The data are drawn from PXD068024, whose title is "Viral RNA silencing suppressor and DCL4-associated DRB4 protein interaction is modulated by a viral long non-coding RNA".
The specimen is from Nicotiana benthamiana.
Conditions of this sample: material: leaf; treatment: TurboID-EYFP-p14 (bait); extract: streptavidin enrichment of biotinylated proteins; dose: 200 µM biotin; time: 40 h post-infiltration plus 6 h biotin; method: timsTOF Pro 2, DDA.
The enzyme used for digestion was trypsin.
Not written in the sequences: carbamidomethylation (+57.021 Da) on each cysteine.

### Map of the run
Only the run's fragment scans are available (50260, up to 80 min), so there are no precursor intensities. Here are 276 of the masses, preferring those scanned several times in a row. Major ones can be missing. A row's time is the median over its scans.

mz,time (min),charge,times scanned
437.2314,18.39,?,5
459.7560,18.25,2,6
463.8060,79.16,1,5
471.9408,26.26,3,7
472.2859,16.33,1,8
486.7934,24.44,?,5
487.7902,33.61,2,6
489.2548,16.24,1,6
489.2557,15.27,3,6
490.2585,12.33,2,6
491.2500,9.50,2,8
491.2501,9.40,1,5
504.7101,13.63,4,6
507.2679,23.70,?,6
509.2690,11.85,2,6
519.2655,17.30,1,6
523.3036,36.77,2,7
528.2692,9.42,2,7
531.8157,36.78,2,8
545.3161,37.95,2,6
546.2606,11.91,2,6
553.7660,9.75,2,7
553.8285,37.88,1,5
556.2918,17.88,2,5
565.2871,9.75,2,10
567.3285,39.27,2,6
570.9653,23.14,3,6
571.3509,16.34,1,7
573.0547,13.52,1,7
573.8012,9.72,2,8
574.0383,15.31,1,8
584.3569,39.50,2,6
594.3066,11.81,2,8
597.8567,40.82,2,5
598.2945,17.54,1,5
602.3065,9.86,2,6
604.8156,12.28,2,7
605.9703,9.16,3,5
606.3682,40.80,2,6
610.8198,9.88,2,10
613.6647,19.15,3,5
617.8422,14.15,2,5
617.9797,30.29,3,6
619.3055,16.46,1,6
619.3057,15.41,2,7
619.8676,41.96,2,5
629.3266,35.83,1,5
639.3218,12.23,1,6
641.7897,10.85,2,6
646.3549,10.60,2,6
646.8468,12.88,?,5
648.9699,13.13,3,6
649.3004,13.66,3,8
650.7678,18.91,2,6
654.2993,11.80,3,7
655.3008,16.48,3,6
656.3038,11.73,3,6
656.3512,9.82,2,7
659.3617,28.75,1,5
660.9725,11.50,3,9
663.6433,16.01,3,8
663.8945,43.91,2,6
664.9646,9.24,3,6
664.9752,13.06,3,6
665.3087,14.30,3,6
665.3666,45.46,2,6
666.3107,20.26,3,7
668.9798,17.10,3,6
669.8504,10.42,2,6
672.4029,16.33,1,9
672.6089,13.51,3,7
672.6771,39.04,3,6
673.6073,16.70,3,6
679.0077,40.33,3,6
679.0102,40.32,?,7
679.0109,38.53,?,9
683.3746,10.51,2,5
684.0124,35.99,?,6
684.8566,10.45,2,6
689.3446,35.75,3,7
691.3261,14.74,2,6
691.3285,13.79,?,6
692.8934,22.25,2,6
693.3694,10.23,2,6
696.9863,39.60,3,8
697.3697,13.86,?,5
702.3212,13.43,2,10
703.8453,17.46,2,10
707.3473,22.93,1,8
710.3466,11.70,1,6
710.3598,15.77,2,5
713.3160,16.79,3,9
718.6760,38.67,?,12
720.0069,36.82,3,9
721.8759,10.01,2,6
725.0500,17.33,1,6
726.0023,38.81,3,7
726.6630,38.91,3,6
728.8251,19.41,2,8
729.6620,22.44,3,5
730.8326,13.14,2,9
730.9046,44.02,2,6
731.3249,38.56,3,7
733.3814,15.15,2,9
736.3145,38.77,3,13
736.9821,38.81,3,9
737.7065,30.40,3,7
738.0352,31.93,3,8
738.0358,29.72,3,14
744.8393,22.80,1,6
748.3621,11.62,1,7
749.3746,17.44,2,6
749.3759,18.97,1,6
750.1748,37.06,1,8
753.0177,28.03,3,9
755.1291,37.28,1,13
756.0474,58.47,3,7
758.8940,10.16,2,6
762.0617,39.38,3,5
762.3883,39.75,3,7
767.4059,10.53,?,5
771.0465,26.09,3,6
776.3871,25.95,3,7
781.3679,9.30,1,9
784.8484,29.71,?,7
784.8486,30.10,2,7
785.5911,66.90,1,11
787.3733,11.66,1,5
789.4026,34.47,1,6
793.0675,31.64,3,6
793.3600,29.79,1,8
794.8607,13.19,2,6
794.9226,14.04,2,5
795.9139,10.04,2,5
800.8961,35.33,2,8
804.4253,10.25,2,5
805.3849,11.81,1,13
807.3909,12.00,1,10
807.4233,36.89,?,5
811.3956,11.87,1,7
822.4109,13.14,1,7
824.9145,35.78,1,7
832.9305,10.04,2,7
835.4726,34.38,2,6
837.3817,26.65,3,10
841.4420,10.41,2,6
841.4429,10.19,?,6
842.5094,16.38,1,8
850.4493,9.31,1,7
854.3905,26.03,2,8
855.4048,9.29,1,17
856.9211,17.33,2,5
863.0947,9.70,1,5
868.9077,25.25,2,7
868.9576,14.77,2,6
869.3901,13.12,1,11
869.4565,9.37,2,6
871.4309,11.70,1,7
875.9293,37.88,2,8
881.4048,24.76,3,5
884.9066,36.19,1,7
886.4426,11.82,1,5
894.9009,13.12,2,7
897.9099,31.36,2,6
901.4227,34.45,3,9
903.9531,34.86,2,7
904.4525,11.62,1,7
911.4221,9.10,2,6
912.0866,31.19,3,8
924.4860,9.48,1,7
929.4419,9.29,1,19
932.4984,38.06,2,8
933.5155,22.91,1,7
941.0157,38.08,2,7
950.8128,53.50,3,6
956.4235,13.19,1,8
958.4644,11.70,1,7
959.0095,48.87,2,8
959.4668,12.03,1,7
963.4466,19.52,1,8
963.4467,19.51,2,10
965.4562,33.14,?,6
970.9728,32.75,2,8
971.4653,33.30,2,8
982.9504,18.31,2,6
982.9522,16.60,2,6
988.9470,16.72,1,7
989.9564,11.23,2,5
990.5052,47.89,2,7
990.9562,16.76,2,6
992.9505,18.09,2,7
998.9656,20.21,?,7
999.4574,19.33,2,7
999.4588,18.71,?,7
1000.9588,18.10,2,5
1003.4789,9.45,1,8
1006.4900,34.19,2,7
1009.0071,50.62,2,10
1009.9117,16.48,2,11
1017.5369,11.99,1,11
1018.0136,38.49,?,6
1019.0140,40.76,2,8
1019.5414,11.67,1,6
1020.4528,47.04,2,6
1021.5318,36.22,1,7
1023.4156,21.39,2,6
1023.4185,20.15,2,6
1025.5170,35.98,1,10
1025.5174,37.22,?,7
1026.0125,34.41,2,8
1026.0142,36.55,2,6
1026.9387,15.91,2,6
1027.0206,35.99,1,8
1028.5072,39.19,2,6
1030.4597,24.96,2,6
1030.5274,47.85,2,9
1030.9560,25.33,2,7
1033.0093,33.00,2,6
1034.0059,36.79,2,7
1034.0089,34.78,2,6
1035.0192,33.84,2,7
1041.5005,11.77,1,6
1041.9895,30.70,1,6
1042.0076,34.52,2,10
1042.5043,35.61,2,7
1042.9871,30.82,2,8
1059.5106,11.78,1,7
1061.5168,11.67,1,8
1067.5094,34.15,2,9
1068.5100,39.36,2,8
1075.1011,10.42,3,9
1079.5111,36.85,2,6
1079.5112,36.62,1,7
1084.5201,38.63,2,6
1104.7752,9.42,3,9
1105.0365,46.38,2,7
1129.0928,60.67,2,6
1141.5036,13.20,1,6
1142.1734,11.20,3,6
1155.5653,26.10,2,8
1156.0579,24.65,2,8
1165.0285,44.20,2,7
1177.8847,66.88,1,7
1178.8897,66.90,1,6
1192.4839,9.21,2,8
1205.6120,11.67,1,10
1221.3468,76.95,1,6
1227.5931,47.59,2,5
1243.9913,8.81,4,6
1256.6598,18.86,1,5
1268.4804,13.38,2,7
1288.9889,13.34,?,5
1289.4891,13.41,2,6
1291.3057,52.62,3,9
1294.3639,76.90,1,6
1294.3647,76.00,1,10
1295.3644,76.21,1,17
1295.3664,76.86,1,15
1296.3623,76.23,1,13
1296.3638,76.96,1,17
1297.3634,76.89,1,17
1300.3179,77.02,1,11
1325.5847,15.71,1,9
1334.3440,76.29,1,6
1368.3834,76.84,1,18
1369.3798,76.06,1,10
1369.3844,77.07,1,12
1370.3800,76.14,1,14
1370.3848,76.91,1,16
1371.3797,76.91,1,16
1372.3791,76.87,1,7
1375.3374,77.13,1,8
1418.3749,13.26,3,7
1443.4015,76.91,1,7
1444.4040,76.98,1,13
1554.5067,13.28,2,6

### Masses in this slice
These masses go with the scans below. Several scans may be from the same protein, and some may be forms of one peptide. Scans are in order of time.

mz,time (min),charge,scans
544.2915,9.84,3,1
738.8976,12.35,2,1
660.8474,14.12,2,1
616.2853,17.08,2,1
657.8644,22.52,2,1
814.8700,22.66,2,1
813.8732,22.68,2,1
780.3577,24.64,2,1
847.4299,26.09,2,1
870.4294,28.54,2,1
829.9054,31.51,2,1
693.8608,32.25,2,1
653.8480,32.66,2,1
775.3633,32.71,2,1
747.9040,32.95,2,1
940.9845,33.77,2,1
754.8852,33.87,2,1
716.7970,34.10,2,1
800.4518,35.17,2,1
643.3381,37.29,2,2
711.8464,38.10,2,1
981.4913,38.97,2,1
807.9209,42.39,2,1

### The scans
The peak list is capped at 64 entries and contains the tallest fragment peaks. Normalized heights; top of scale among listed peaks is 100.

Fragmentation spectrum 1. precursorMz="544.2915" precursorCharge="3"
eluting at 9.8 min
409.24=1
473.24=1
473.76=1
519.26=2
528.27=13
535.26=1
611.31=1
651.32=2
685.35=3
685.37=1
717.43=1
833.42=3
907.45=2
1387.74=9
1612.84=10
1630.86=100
Sequence: DKQELAETQKELAK
Estimated confidence: low, 60%
From: Pollen-specific leucine-rich repeat extensin-like protein 2 (LOC104231345, A0A1U7X6V7, Nicotiana sylvestris), if the peptide is right
Peak labels:
1630.86 prec
1387.74 y12
685.35 b6
409.24 y7^2
473.76 y8^2
685.37 y12-18^2

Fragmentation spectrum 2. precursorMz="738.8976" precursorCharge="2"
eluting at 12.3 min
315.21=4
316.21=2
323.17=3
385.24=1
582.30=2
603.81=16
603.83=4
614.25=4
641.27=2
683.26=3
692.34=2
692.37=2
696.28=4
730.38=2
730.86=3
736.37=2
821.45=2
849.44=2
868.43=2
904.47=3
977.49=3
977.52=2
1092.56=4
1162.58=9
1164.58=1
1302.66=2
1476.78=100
Sequence: RIDSTYLQNAPAK
Estimated confidence: high, 90%
From: peptidylprolyl isomerase (LOC104246958, A0A1U7YDH0, Nicotiana sylvestris)
Peak labels:
1476.78 prec
1162.58 b10
315.21 y3
1092.56 y10
977.49 b8
736.37 b6
1302.66 y12-18
849.44 b7
821.45 a7
730.38 prec-17^2

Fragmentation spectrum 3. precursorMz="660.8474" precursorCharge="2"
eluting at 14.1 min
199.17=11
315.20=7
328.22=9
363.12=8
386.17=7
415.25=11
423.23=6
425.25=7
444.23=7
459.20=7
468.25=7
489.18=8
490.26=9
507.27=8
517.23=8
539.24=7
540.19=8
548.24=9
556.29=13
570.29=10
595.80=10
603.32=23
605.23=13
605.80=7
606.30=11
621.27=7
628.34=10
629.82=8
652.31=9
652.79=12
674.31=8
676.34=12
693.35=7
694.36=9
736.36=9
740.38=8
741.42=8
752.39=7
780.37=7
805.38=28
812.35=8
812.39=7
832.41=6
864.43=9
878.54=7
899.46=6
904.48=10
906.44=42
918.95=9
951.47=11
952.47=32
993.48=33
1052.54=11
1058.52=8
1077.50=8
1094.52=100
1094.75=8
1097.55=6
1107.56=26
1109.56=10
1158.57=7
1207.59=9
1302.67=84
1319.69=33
Sequence: IDSTYLQNAPAK
Estimated confidence: high, 90%
From: peptidylprolyl isomerase (LOC104246958, A0A1U7YDH0, Nicotiana sylvestris)
Peak labels:
628.34 y6
904.48 y8
1207.59 y11
741.42 y7
315.20 y3
444.23 y8-17^2
693.35 b6

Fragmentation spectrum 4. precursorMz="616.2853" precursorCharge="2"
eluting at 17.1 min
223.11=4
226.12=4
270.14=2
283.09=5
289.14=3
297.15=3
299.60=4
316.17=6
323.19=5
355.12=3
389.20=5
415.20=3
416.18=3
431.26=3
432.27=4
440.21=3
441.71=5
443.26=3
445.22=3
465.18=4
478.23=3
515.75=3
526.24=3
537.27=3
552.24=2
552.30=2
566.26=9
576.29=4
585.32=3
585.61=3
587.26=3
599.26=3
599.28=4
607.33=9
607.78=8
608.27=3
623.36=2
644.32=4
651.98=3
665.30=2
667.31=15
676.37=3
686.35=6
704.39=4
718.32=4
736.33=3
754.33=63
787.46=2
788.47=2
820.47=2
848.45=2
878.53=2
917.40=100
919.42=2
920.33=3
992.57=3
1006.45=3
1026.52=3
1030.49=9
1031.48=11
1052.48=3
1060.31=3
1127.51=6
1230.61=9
Sequence: NSIYSTDEFR
Estimated confidence: very high, 99%
From: Zinc finger CCCH domain-containing protein 30-like (LOC104245662, A0A1U7Y918, Nicotiana sylvestris)
Peak labels:
917.40 y7
754.33 y6
667.31 y5
1030.49 y8
566.26 y4
607.78 prec-17^2
297.15 b3-18
478.23 b4
736.33 y6-18
515.75 y8^2

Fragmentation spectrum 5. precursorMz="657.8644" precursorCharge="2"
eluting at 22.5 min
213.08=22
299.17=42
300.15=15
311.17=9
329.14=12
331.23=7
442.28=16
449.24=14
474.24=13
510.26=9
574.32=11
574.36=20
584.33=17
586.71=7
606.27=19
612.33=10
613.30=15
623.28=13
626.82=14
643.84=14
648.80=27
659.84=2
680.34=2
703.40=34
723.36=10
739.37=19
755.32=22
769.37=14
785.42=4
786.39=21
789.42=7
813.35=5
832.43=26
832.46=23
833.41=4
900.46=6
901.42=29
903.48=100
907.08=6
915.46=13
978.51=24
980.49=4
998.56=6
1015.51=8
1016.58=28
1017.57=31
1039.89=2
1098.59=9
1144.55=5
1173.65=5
Sequence: AAGVLAEEGGLTVK
Estimated confidence: high, 90%
From: La protein 1 (LOC104231377, A0A1U7WRV8, Nicotiana sylvestris)
Peak labels:
903.48 y9
299.17 b4
703.40 y7
1017.57 y10 M+1
1016.58 y10
832.43 y8
574.36 y6
612.33 b7
723.36 b8-18
1098.59 y11-17
998.56 y10-18

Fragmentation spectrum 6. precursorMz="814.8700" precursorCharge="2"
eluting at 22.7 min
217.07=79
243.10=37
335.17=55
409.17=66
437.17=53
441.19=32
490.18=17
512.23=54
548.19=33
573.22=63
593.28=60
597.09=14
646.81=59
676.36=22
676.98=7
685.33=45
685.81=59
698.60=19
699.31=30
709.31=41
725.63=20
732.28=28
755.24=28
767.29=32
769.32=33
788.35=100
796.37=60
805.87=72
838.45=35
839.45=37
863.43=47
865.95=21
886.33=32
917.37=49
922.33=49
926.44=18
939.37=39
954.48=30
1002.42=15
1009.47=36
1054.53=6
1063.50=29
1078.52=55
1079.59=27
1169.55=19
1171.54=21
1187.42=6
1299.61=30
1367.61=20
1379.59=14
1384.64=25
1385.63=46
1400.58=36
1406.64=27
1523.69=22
Sequence: N(deam)QSQDTDSAYWALK via the M+1 peak
Estimated confidence: very low, 30%
Also possible: NQ(deam)SQDTDSAYWALK via the M+1 peak - very low, 15%; NQSQDTDSAYWALK via the M+2 peak - very low, 15%; NQSQ(deam)DTDSAYWALK via the M+1 peak - very low, 10%
From: DNA-directed RNA polymerase subunit (LOC104238299, A0A1U7XFT6, Nicotiana sylvestris), if the peptide is right
Peak labels (best match):
805.87 prec-17^2
1385.63 y12 M+1
839.45 y7 M+1
838.45 y7
1384.64 y12
1367.61 y12-17
1169.55 y10
1054.53 y9

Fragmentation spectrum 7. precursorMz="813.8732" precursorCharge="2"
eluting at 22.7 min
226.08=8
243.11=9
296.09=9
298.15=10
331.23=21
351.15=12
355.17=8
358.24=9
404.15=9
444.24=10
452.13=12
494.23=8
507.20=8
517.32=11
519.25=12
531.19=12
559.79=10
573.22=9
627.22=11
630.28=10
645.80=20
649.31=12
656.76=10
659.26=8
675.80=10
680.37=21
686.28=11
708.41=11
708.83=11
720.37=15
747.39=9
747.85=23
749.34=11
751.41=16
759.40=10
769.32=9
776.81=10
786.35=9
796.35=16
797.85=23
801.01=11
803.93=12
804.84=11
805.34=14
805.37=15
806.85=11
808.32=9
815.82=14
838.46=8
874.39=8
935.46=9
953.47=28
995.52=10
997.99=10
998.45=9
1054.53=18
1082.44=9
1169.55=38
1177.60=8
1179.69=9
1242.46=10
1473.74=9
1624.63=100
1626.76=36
Sequence: NQSQDTDSAYWALK
Estimated confidence: very high, 99%
From: DNA-directed RNA polymerase subunit (LOC104238299, A0A1U7XFT6, Nicotiana sylvestris)
Peak labels:
1169.55 y10
953.47 y8
747.85 y13-18^2
680.37 y5
331.23 y3
1054.53 y9
751.41 y6
805.37 prec-17^2
519.25 y9-17^2
649.31 y11^2
517.32 y4
243.11 b2
573.22 b5
935.46 y8-18
838.46 y7
226.08 b2-17

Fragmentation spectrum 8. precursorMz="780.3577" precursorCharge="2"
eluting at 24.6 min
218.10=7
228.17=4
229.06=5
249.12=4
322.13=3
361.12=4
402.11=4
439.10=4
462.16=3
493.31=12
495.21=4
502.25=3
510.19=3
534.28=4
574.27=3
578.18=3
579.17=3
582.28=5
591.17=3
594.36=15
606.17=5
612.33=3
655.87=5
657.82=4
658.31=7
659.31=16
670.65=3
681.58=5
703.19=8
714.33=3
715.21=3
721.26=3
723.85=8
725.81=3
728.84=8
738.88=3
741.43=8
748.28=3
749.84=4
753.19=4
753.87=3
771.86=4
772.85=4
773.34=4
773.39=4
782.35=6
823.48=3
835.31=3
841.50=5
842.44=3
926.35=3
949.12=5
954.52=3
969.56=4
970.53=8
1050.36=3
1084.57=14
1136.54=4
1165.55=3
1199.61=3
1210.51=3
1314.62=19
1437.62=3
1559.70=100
Sequence: NMDDDEVFTFAKK
Estimated confidence: very high, 99%
From: pyridoxal 5'-phosphate synthase (glutamine hydrolyzing) (LOC104246086, A0A1U7YLK6, Nicotiana sylvestris)
Peak labels:
1559.70 prec
1314.62 y11
594.36 y5
1084.57 y9
493.31 y4
741.43 y6
703.19 b6-17
218.10 a2
229.06 b2-17
969.56 y8
361.12 b3
657.82 y11^2
534.28 y9-17^2
771.86 prec-17^2
1050.36 b9-17
591.17 b5
714.33 y12-18^2
1199.61 y10
823.48 y7-17

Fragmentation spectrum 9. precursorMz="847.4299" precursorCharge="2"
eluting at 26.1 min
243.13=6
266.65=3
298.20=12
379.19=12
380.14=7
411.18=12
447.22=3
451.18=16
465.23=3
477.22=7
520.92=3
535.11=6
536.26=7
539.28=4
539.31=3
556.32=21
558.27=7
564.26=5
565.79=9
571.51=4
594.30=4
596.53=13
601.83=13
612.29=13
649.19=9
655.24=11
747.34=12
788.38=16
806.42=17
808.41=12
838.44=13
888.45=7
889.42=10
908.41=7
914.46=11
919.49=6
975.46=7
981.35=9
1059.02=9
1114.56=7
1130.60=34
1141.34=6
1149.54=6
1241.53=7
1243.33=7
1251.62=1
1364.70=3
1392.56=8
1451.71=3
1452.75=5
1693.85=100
Sequence: IESYAPNLSYAPVGGR
Estimated confidence: high, 90%
From: Protein FLUORESCENT IN BLUE LIGHT, chloroplastic-like (LOC104230492, A0A1U7WSQ3, Nicotiana sylvestris)
Peak labels:
1693.85 prec
1130.60 y11
556.32 y6
806.42 y8
451.18 int ESYA
838.44 prec-18^2
565.79 y11^2
975.46 b9
380.14 int ESY
888.45 b8
919.49 y9
243.13 b2
564.26 b5
539.28 y6-17
1364.70 y13
1451.71 y14

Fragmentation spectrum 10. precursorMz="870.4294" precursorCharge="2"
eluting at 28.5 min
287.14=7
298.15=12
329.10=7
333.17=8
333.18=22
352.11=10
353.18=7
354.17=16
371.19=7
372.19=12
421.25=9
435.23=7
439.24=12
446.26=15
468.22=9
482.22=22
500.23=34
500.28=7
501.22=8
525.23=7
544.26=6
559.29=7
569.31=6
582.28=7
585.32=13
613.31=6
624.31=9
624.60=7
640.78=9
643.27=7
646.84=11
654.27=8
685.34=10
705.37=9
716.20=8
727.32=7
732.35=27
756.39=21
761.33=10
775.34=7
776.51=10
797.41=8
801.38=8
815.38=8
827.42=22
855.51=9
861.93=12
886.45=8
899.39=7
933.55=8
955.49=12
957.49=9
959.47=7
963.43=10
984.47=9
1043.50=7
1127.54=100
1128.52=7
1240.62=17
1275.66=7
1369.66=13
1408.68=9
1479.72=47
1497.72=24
Sequence: IEQELGDQAFYIGEK
Estimated confidence: very high, 99%
From: phosphopyruvate hydratase (LOC104228059, A0A1U7WN97, Nicotiana sylvestris)
Peak labels:
1127.54 y10
1479.72 y13-18
500.23 b4
1497.72 y13
827.42 y7
333.18 y3
482.22 b4-18
756.39 y6
1240.62 y11
354.17 b3-17
446.26 y4
1369.66 y12
955.49 y8
861.93 prec-17^2
685.34 y12^2
984.47 b9
353.18 b3-18
371.19 b3
613.31 b5

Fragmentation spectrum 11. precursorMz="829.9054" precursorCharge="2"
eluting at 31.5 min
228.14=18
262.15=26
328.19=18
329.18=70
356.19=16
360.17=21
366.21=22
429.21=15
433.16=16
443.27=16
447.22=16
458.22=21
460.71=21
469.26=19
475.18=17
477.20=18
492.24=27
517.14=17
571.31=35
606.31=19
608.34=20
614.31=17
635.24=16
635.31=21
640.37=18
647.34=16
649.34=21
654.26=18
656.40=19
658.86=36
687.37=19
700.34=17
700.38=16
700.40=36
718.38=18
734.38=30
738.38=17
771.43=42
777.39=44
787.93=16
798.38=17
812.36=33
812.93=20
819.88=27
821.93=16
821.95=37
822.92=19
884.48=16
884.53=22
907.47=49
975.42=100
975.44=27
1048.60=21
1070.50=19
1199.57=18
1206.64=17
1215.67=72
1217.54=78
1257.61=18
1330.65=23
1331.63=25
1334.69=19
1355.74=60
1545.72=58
Sequence: LSQLELYCYNLDK
Estimated confidence: very high, 99%
From: Pollen-specific leucine-rich repeat extensin-like protein 2 (LOC104231345, A0A1U7X6V7, Nicotiana sylvestris)
Peak labels:
975.42 y7
1217.54 y9
329.18 b3
1545.72 y12
571.31 b5
812.36 y6
1330.65 y10
635.31 y5-17
1070.50 y8-18

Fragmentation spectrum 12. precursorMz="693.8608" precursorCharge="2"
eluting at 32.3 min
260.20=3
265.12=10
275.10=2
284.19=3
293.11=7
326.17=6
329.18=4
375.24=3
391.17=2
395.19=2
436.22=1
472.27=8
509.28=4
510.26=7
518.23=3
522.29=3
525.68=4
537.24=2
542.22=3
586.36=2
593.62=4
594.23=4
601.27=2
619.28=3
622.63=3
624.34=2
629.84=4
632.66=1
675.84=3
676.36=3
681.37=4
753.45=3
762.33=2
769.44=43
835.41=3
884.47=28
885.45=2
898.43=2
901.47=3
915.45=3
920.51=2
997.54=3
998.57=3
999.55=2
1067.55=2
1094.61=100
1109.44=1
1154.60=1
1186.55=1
Sequence: EYPIDPSLPDIK
Estimated confidence: very high, 99%
From: Zinc finger CCCH domain-containing protein 30-like (LOC104245662, A0A1U7Y918, Nicotiana sylvestris)
Peak labels:
1094.61 y10
769.44 y7
884.47 y8
265.12 a2
472.27 y4
293.11 b2
510.26 int PIDPS
326.17 int PID
915.45 b8
260.20 y2
997.54 y9
275.10 b2-18

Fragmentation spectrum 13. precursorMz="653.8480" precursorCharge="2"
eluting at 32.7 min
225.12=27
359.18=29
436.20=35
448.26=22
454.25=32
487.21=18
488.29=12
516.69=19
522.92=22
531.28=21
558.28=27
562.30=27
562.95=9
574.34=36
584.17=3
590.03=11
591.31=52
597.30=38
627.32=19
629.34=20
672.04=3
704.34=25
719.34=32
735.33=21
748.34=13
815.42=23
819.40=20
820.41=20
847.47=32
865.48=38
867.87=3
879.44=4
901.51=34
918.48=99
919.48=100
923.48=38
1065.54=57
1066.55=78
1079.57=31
Sequence: LQFVDITVDEK
Estimated confidence: high, 90%
From: Glycosyltransferase (UGT71AT2, A0A977TIC9, Nicotiana benthamiana)
Peak labels:
919.48 y8 M+1
918.48 y8
1065.54 y9
591.31 y5
597.30 y10^2
225.12 b2-17
819.40 y7
820.41 y7 M+1
488.29 b4

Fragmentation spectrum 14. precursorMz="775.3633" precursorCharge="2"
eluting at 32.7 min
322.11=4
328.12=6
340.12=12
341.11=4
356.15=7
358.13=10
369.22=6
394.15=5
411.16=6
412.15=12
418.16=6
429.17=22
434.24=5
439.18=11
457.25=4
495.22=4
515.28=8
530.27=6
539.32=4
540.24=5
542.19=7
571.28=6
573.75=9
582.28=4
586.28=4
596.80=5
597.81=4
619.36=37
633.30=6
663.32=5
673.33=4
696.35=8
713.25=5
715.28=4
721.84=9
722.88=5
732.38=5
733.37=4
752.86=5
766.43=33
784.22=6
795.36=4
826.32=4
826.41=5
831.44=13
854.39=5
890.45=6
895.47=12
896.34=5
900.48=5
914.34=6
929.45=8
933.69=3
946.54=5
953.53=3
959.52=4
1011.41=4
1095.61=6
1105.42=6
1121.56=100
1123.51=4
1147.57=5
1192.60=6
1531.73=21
Sequence: ENNAPEEFPSFIR
Estimated confidence: high, 90%
From: peptidylprolyl isomerase (LOC104246958, A0A1U7YDH0, Nicotiana sylvestris)
Peak labels:
1121.56 y9
619.36 y5
766.43 y6
429.17 b4
895.47 y7
340.12 b3-18
412.15 b4-17
358.13 b3
356.15 int PEE
1192.60 y10
411.16 b4-18
914.34 b8-17
596.80 y10^2
341.11 b3-17
1011.41 b9-17

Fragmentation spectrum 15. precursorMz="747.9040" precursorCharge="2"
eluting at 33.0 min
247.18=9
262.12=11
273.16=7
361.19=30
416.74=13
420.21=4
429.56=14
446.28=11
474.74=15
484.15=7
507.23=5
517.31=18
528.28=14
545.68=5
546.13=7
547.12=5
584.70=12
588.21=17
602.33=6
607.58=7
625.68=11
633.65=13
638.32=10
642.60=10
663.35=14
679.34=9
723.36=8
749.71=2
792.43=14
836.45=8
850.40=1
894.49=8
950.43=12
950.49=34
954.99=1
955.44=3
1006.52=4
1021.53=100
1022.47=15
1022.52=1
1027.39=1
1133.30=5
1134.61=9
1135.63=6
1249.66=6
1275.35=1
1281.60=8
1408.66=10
Sequence: VFNIAGGINEYAVK
Estimated confidence: high, 90%
From: Rhodanese-like/PpiC domain-containing protein 12 (LOC104237153, A0A1U7XRL9, Nicotiana sylvestris)
Peak labels:
1021.53 y10
950.49 y9
361.19 b3
528.28 b5-17
1134.61 y11
836.45 y7
723.36 y6
602.33 b6

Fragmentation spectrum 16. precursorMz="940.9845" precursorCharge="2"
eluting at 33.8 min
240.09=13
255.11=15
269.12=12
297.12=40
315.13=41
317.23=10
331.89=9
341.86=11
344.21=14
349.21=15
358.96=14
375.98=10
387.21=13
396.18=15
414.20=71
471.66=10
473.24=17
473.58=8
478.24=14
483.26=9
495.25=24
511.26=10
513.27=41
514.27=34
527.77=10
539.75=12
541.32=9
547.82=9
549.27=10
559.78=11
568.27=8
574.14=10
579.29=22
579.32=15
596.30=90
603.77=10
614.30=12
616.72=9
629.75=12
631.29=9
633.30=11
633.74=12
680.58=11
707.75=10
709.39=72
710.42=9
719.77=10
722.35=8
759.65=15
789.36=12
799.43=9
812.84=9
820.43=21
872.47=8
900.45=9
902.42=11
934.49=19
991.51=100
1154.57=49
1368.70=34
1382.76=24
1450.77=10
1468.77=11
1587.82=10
Sequence: (ac)-AGSGVVTLYGNGALTETTK
Estimated confidence: very high, 99%
From: pyridoxal 5'-phosphate synthase (glutamine hydrolyzing) (LOC104246086, A0A1U7YLK6, Nicotiana sylvestris)
Peak labels:
991.51 y10
596.30 b7-18
709.39 b8-18
414.20 b5
1154.57 y11
513.27 b6
315.13 b4
297.12 b4-18
1368.70 y13
495.25 b6-18
579.29 y5
820.43 y8
934.49 y9
349.21 y3
396.18 b5-18
478.24 y4
240.09 b3-18
614.30 b7

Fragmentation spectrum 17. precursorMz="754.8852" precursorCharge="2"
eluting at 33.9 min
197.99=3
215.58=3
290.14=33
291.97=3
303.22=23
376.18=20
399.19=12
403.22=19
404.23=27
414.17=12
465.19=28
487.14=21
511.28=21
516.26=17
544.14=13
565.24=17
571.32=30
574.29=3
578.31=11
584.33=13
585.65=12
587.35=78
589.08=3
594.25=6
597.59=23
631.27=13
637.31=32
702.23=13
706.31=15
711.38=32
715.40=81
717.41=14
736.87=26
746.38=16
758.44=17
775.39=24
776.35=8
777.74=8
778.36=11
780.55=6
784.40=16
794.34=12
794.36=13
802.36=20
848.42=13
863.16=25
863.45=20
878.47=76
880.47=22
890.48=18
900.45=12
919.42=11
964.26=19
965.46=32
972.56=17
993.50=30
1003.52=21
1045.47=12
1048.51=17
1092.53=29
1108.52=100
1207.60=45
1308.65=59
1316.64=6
Sequence: SLTVDDYQALLDR
Estimated confidence: very high, 99%
From: arginyltransferase (LOC104238551, A0A1U7XXH8, Nicotiana sylvestris)
Peak labels:
1108.52 y9
715.40 y6
587.35 y5
878.47 y7
1308.65 y11
1207.60 y10
290.14 y2
711.38 y12^2
993.50 y8
403.22 y3
516.26 b5
746.38 prec-17^2
794.36 b7
776.35 b7-18
1316.64 b12-18

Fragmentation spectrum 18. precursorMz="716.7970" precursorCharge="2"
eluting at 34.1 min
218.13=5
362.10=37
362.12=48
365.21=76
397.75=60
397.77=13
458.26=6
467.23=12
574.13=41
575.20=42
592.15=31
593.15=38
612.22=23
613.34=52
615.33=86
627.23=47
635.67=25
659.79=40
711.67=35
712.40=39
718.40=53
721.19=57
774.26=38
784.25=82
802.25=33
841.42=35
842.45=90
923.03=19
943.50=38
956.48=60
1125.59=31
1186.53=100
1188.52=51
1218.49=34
Sequence: N(deam)MDDDEVFTFAK
Estimated confidence: very high, 98%
From: pyridoxal 5'-phosphate synthase (glutamine hydrolyzing) (LOC104246086, A0A1U7YLK6, Nicotiana sylvestris)
Peak labels:
1186.53 y10
365.21 y3
956.48 y8
721.19 b6
613.34 y5
712.40 y6
362.10 b3
802.25 b7-18
592.15 b5
467.23 int FTFA

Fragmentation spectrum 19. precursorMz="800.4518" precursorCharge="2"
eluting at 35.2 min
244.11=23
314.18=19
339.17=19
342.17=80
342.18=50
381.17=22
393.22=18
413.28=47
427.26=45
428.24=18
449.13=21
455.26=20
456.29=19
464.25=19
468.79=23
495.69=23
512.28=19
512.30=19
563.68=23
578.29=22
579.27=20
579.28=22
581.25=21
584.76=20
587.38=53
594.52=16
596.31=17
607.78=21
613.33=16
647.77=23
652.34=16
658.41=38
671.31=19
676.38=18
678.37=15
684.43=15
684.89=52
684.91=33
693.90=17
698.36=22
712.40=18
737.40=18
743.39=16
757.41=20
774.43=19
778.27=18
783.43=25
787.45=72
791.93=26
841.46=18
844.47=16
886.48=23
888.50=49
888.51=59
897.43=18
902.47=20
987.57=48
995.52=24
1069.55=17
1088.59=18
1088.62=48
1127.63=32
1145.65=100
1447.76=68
Sequence: VNQIGTVTEAIEVVK
Estimated confidence: very high, 99%
From: phosphopyruvate hydratase (LOC104228059, A0A1U7WN97, Nicotiana sylvestris)
Peak labels:
1145.65 y11
342.17 b3
787.45 y7
587.38 y5
684.89 y13-18^2
888.50 y8
987.57 y9
1088.62 y10
427.26 a4
658.41 y6
1127.63 y11-18
791.93 prec-17^2
995.52 b10-18
455.26 b4
314.18 a3
512.28 b5
456.29 y4-18
712.40 b7
596.31 b6-17
693.90 y13^2
613.33 b6

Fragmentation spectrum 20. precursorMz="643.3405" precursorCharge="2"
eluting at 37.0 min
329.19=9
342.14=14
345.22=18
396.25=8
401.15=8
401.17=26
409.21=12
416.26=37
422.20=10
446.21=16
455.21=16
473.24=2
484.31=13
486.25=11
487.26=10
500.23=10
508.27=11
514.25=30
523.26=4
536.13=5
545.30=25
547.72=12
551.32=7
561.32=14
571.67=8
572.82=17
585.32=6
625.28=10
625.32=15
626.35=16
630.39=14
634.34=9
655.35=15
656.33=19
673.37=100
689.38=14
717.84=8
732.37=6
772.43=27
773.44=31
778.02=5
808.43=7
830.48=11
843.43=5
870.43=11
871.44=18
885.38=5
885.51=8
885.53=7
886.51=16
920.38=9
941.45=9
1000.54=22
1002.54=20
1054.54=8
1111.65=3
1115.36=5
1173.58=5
Sequence: DGLDLVQEAIGR
Estimated confidence: very high, 99%
From: phosphopyruvate hydratase (LOC104228059, A0A1U7WN97, Nicotiana sylvestris)
Peak labels:
673.37 y6
416.26 y4
514.25 b5
772.43 y7
401.17 b4
545.30 y5
1000.54 y9
656.33 y6-17
345.22 y3
655.35 y6-18
870.43 b8
634.34 prec-18^2
941.45 b9
1054.54 b10
885.51 y8

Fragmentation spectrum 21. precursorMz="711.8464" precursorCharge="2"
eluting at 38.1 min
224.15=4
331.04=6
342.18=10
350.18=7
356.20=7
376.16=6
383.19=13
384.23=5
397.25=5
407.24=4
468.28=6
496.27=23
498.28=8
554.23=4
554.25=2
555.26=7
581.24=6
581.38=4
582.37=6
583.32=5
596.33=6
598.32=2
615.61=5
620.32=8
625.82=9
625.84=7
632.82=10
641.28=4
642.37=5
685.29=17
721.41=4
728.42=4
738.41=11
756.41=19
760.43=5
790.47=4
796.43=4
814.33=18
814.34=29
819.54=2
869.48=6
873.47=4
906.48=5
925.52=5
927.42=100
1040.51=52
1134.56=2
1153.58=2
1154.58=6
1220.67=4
Sequence: no reliable match

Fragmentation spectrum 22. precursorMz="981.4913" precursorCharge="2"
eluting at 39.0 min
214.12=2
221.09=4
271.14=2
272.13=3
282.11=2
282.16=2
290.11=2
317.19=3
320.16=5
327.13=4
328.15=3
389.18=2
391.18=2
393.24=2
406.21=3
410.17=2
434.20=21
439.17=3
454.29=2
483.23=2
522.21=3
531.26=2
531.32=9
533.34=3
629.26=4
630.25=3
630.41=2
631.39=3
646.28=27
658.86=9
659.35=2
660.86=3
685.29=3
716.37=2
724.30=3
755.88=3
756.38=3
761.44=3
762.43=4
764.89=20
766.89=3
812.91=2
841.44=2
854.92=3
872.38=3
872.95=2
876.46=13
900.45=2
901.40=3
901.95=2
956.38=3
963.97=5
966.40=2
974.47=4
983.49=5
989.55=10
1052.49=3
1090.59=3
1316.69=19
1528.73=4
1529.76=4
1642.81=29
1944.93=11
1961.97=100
Sequence: YGVNPDPETLDMVTLAAR
Estimated confidence: very high, 99%
From: Uncharacterized protein C167.05 (LOC104229279, A0A1U7X140, Nicotiana sylvestris)
Peak labels:
1961.97 prec
1642.81 y15
646.28 b6
434.20 b4
764.89 y14^2
1316.69 y12
876.46 y8
989.55 y9
658.86 y12^2
531.32 y5
320.16 b3
221.09 b2
629.26 b6-17
1090.59 y10
872.38 b8
761.44 y7
756.38 y14-17^2
755.88 y14-18^2
406.21 a4
328.15 int PET
317.19 y3
812.91 y15-18^2
271.14 int GVN
716.37 y13^2
531.26 b5

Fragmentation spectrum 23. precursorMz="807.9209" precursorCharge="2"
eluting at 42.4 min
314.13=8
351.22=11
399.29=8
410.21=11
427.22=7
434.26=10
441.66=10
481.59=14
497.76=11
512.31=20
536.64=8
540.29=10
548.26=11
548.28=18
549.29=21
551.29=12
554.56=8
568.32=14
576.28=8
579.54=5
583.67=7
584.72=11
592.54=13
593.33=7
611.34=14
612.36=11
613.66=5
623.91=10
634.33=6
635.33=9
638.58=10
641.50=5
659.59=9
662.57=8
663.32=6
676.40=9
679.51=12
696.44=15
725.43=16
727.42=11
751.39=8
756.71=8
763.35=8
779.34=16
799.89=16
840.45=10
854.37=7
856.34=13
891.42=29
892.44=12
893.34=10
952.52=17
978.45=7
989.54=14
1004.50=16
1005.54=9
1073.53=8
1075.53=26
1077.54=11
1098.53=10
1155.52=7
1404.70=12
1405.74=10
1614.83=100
Sequence: LPTDIALLDDPEFR
Estimated confidence: very high, 99%
From: L-ascorbate peroxidase 3, peroxisomal isoform X1 (LOC104249656, A0A1U7YMV1, Nicotiana sylvestris)
Peak labels:
1614.83 prec
891.42 y7
1075.53 y9
548.28 y4
952.52 b9
1004.50 y8
611.34 b6
1404.70 y12
540.29 b5
314.13 int PTD
751.39 y13^2
427.22 b4
593.33 b6-18
663.32 y5

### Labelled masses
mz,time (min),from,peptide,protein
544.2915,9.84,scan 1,DKQELAETQKELAK (uncertain),"Pollen-specific leucine-rich repeat extensin-like protein 2 (A0A1U7X6V7), if the peptide is right"
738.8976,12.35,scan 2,RIDSTYLQNAPAK,peptidylprolyl isomerase (A0A1U7YDH0)
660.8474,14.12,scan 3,IDSTYLQNAPAK,peptidylprolyl isomerase (A0A1U7YDH0)
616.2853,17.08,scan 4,NSIYSTDEFR,Zinc finger CCCH domain-containing protein 30-like (A0A1U7Y918)
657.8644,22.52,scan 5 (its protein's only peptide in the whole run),AAGVLAEEGGLTVK,La protein 1 (A0A1U7WRV8) (rests on one peptide)
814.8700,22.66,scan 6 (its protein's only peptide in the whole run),N(deam)QSQDTDSAYWALK via the M+1 peak (only a guess),"DNA-directed RNA polymerase subunit (A0A1U7XFT6), if the peptide is right (rests on one peptide)"
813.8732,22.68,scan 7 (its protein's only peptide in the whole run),NQSQDTDSAYWALK,DNA-directed RNA polymerase subunit (A0A1U7XFT6) (rests on one peptide)
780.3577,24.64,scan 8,NMDDDEVFTFAKK,pyridoxal 5'-phosphate synthase (glutamine hydrolyzing) (A0A1U7YLK6)
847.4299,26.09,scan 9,IESYAPNLSYAPVGGR,"Protein FLUORESCENT IN BLUE LIGHT, chloroplastic-like (A0A1U7WSQ3)"
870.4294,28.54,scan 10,IEQELGDQAFYIGEK,phosphopyruvate hydratase (A0A1U7WN97)
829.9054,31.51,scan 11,LSQLELYCYNLDK,Pollen-specific leucine-rich repeat extensin-like protein 2 (A0A1U7X6V7)
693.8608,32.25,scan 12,EYPIDPSLPDIK,Zinc finger CCCH domain-containing protein 30-like (A0A1U7Y918)
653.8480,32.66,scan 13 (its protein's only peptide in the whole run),LQFVDITVDEK,UGT71AT2 (rests on one peptide)
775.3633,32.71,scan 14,ENNAPEEFPSFIR,peptidylprolyl isomerase (A0A1U7YDH0)
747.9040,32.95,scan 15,VFNIAGGINEYAVK,Rhodanese-like/PpiC domain-containing protein 12 (A0A1U7XRL9)
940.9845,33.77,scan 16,(ac)-AGSGVVTLYGNGALTETTK,pyridoxal 5'-phosphate synthase (glutamine hydrolyzing) (A0A1U7YLK6)
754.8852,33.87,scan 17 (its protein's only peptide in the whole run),SLTVDDYQALLDR,arginyltransferase (A0A1U7XXH8) (rests on one peptide)
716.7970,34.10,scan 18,N(deam)MDDDEVFTFAK,pyridoxal 5'-phosphate synthase (glutamine hydrolyzing) (A0A1U7YLK6)
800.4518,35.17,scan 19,VNQIGTVTEAIEVVK,phosphopyruvate hydratase (A0A1U7WN97)
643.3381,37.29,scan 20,DGLDLVQEAIGR,phosphopyruvate hydratase (A0A1U7WN97)
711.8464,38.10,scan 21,unknown,-
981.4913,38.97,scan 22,YGVNPDPETLDMVTLAAR,Uncharacterized protein C167.05 (A0A1U7X140)
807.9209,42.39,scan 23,LPTDIALLDDPEFR,"L-ascorbate peroxidase 3, peroxisomal isoform X1 (A0A1U7YMV1)"

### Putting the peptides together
- Scans 2, 3 and 14: 3 peptides of peptidylprolyl isomerase (LOC104246958, A0A1U7YDH0, Nicotiana sylvestris). These scans cover residues 106-118 and 170-182 of its 258 residues.
- Scans 4 and 12: 2 peptides of Zinc finger CCCH domain-containing protein 30-like (LOC104245662, A0A1U7Y918, Nicotiana sylvestris). These scans cover residues 245-266 of its 727 residues.
- Scans 8, 16 and 18: 3 peptides of pyridoxal 5'-phosphate synthase (glutamine hydrolyzing) (LOC104246086, A0A1U7YLK6, Nicotiana sylvestris). These scans cover residues 2-20 and 193-205 of its 309 residues.
- Scans 10, 19 and 20: 3 peptides of phosphopyruvate hydratase (LOC104228059, A0A1U7WN97, Nicotiana sylvestris). These scans cover residues 264-275, 387-401 and 456-470 of its 473 residues.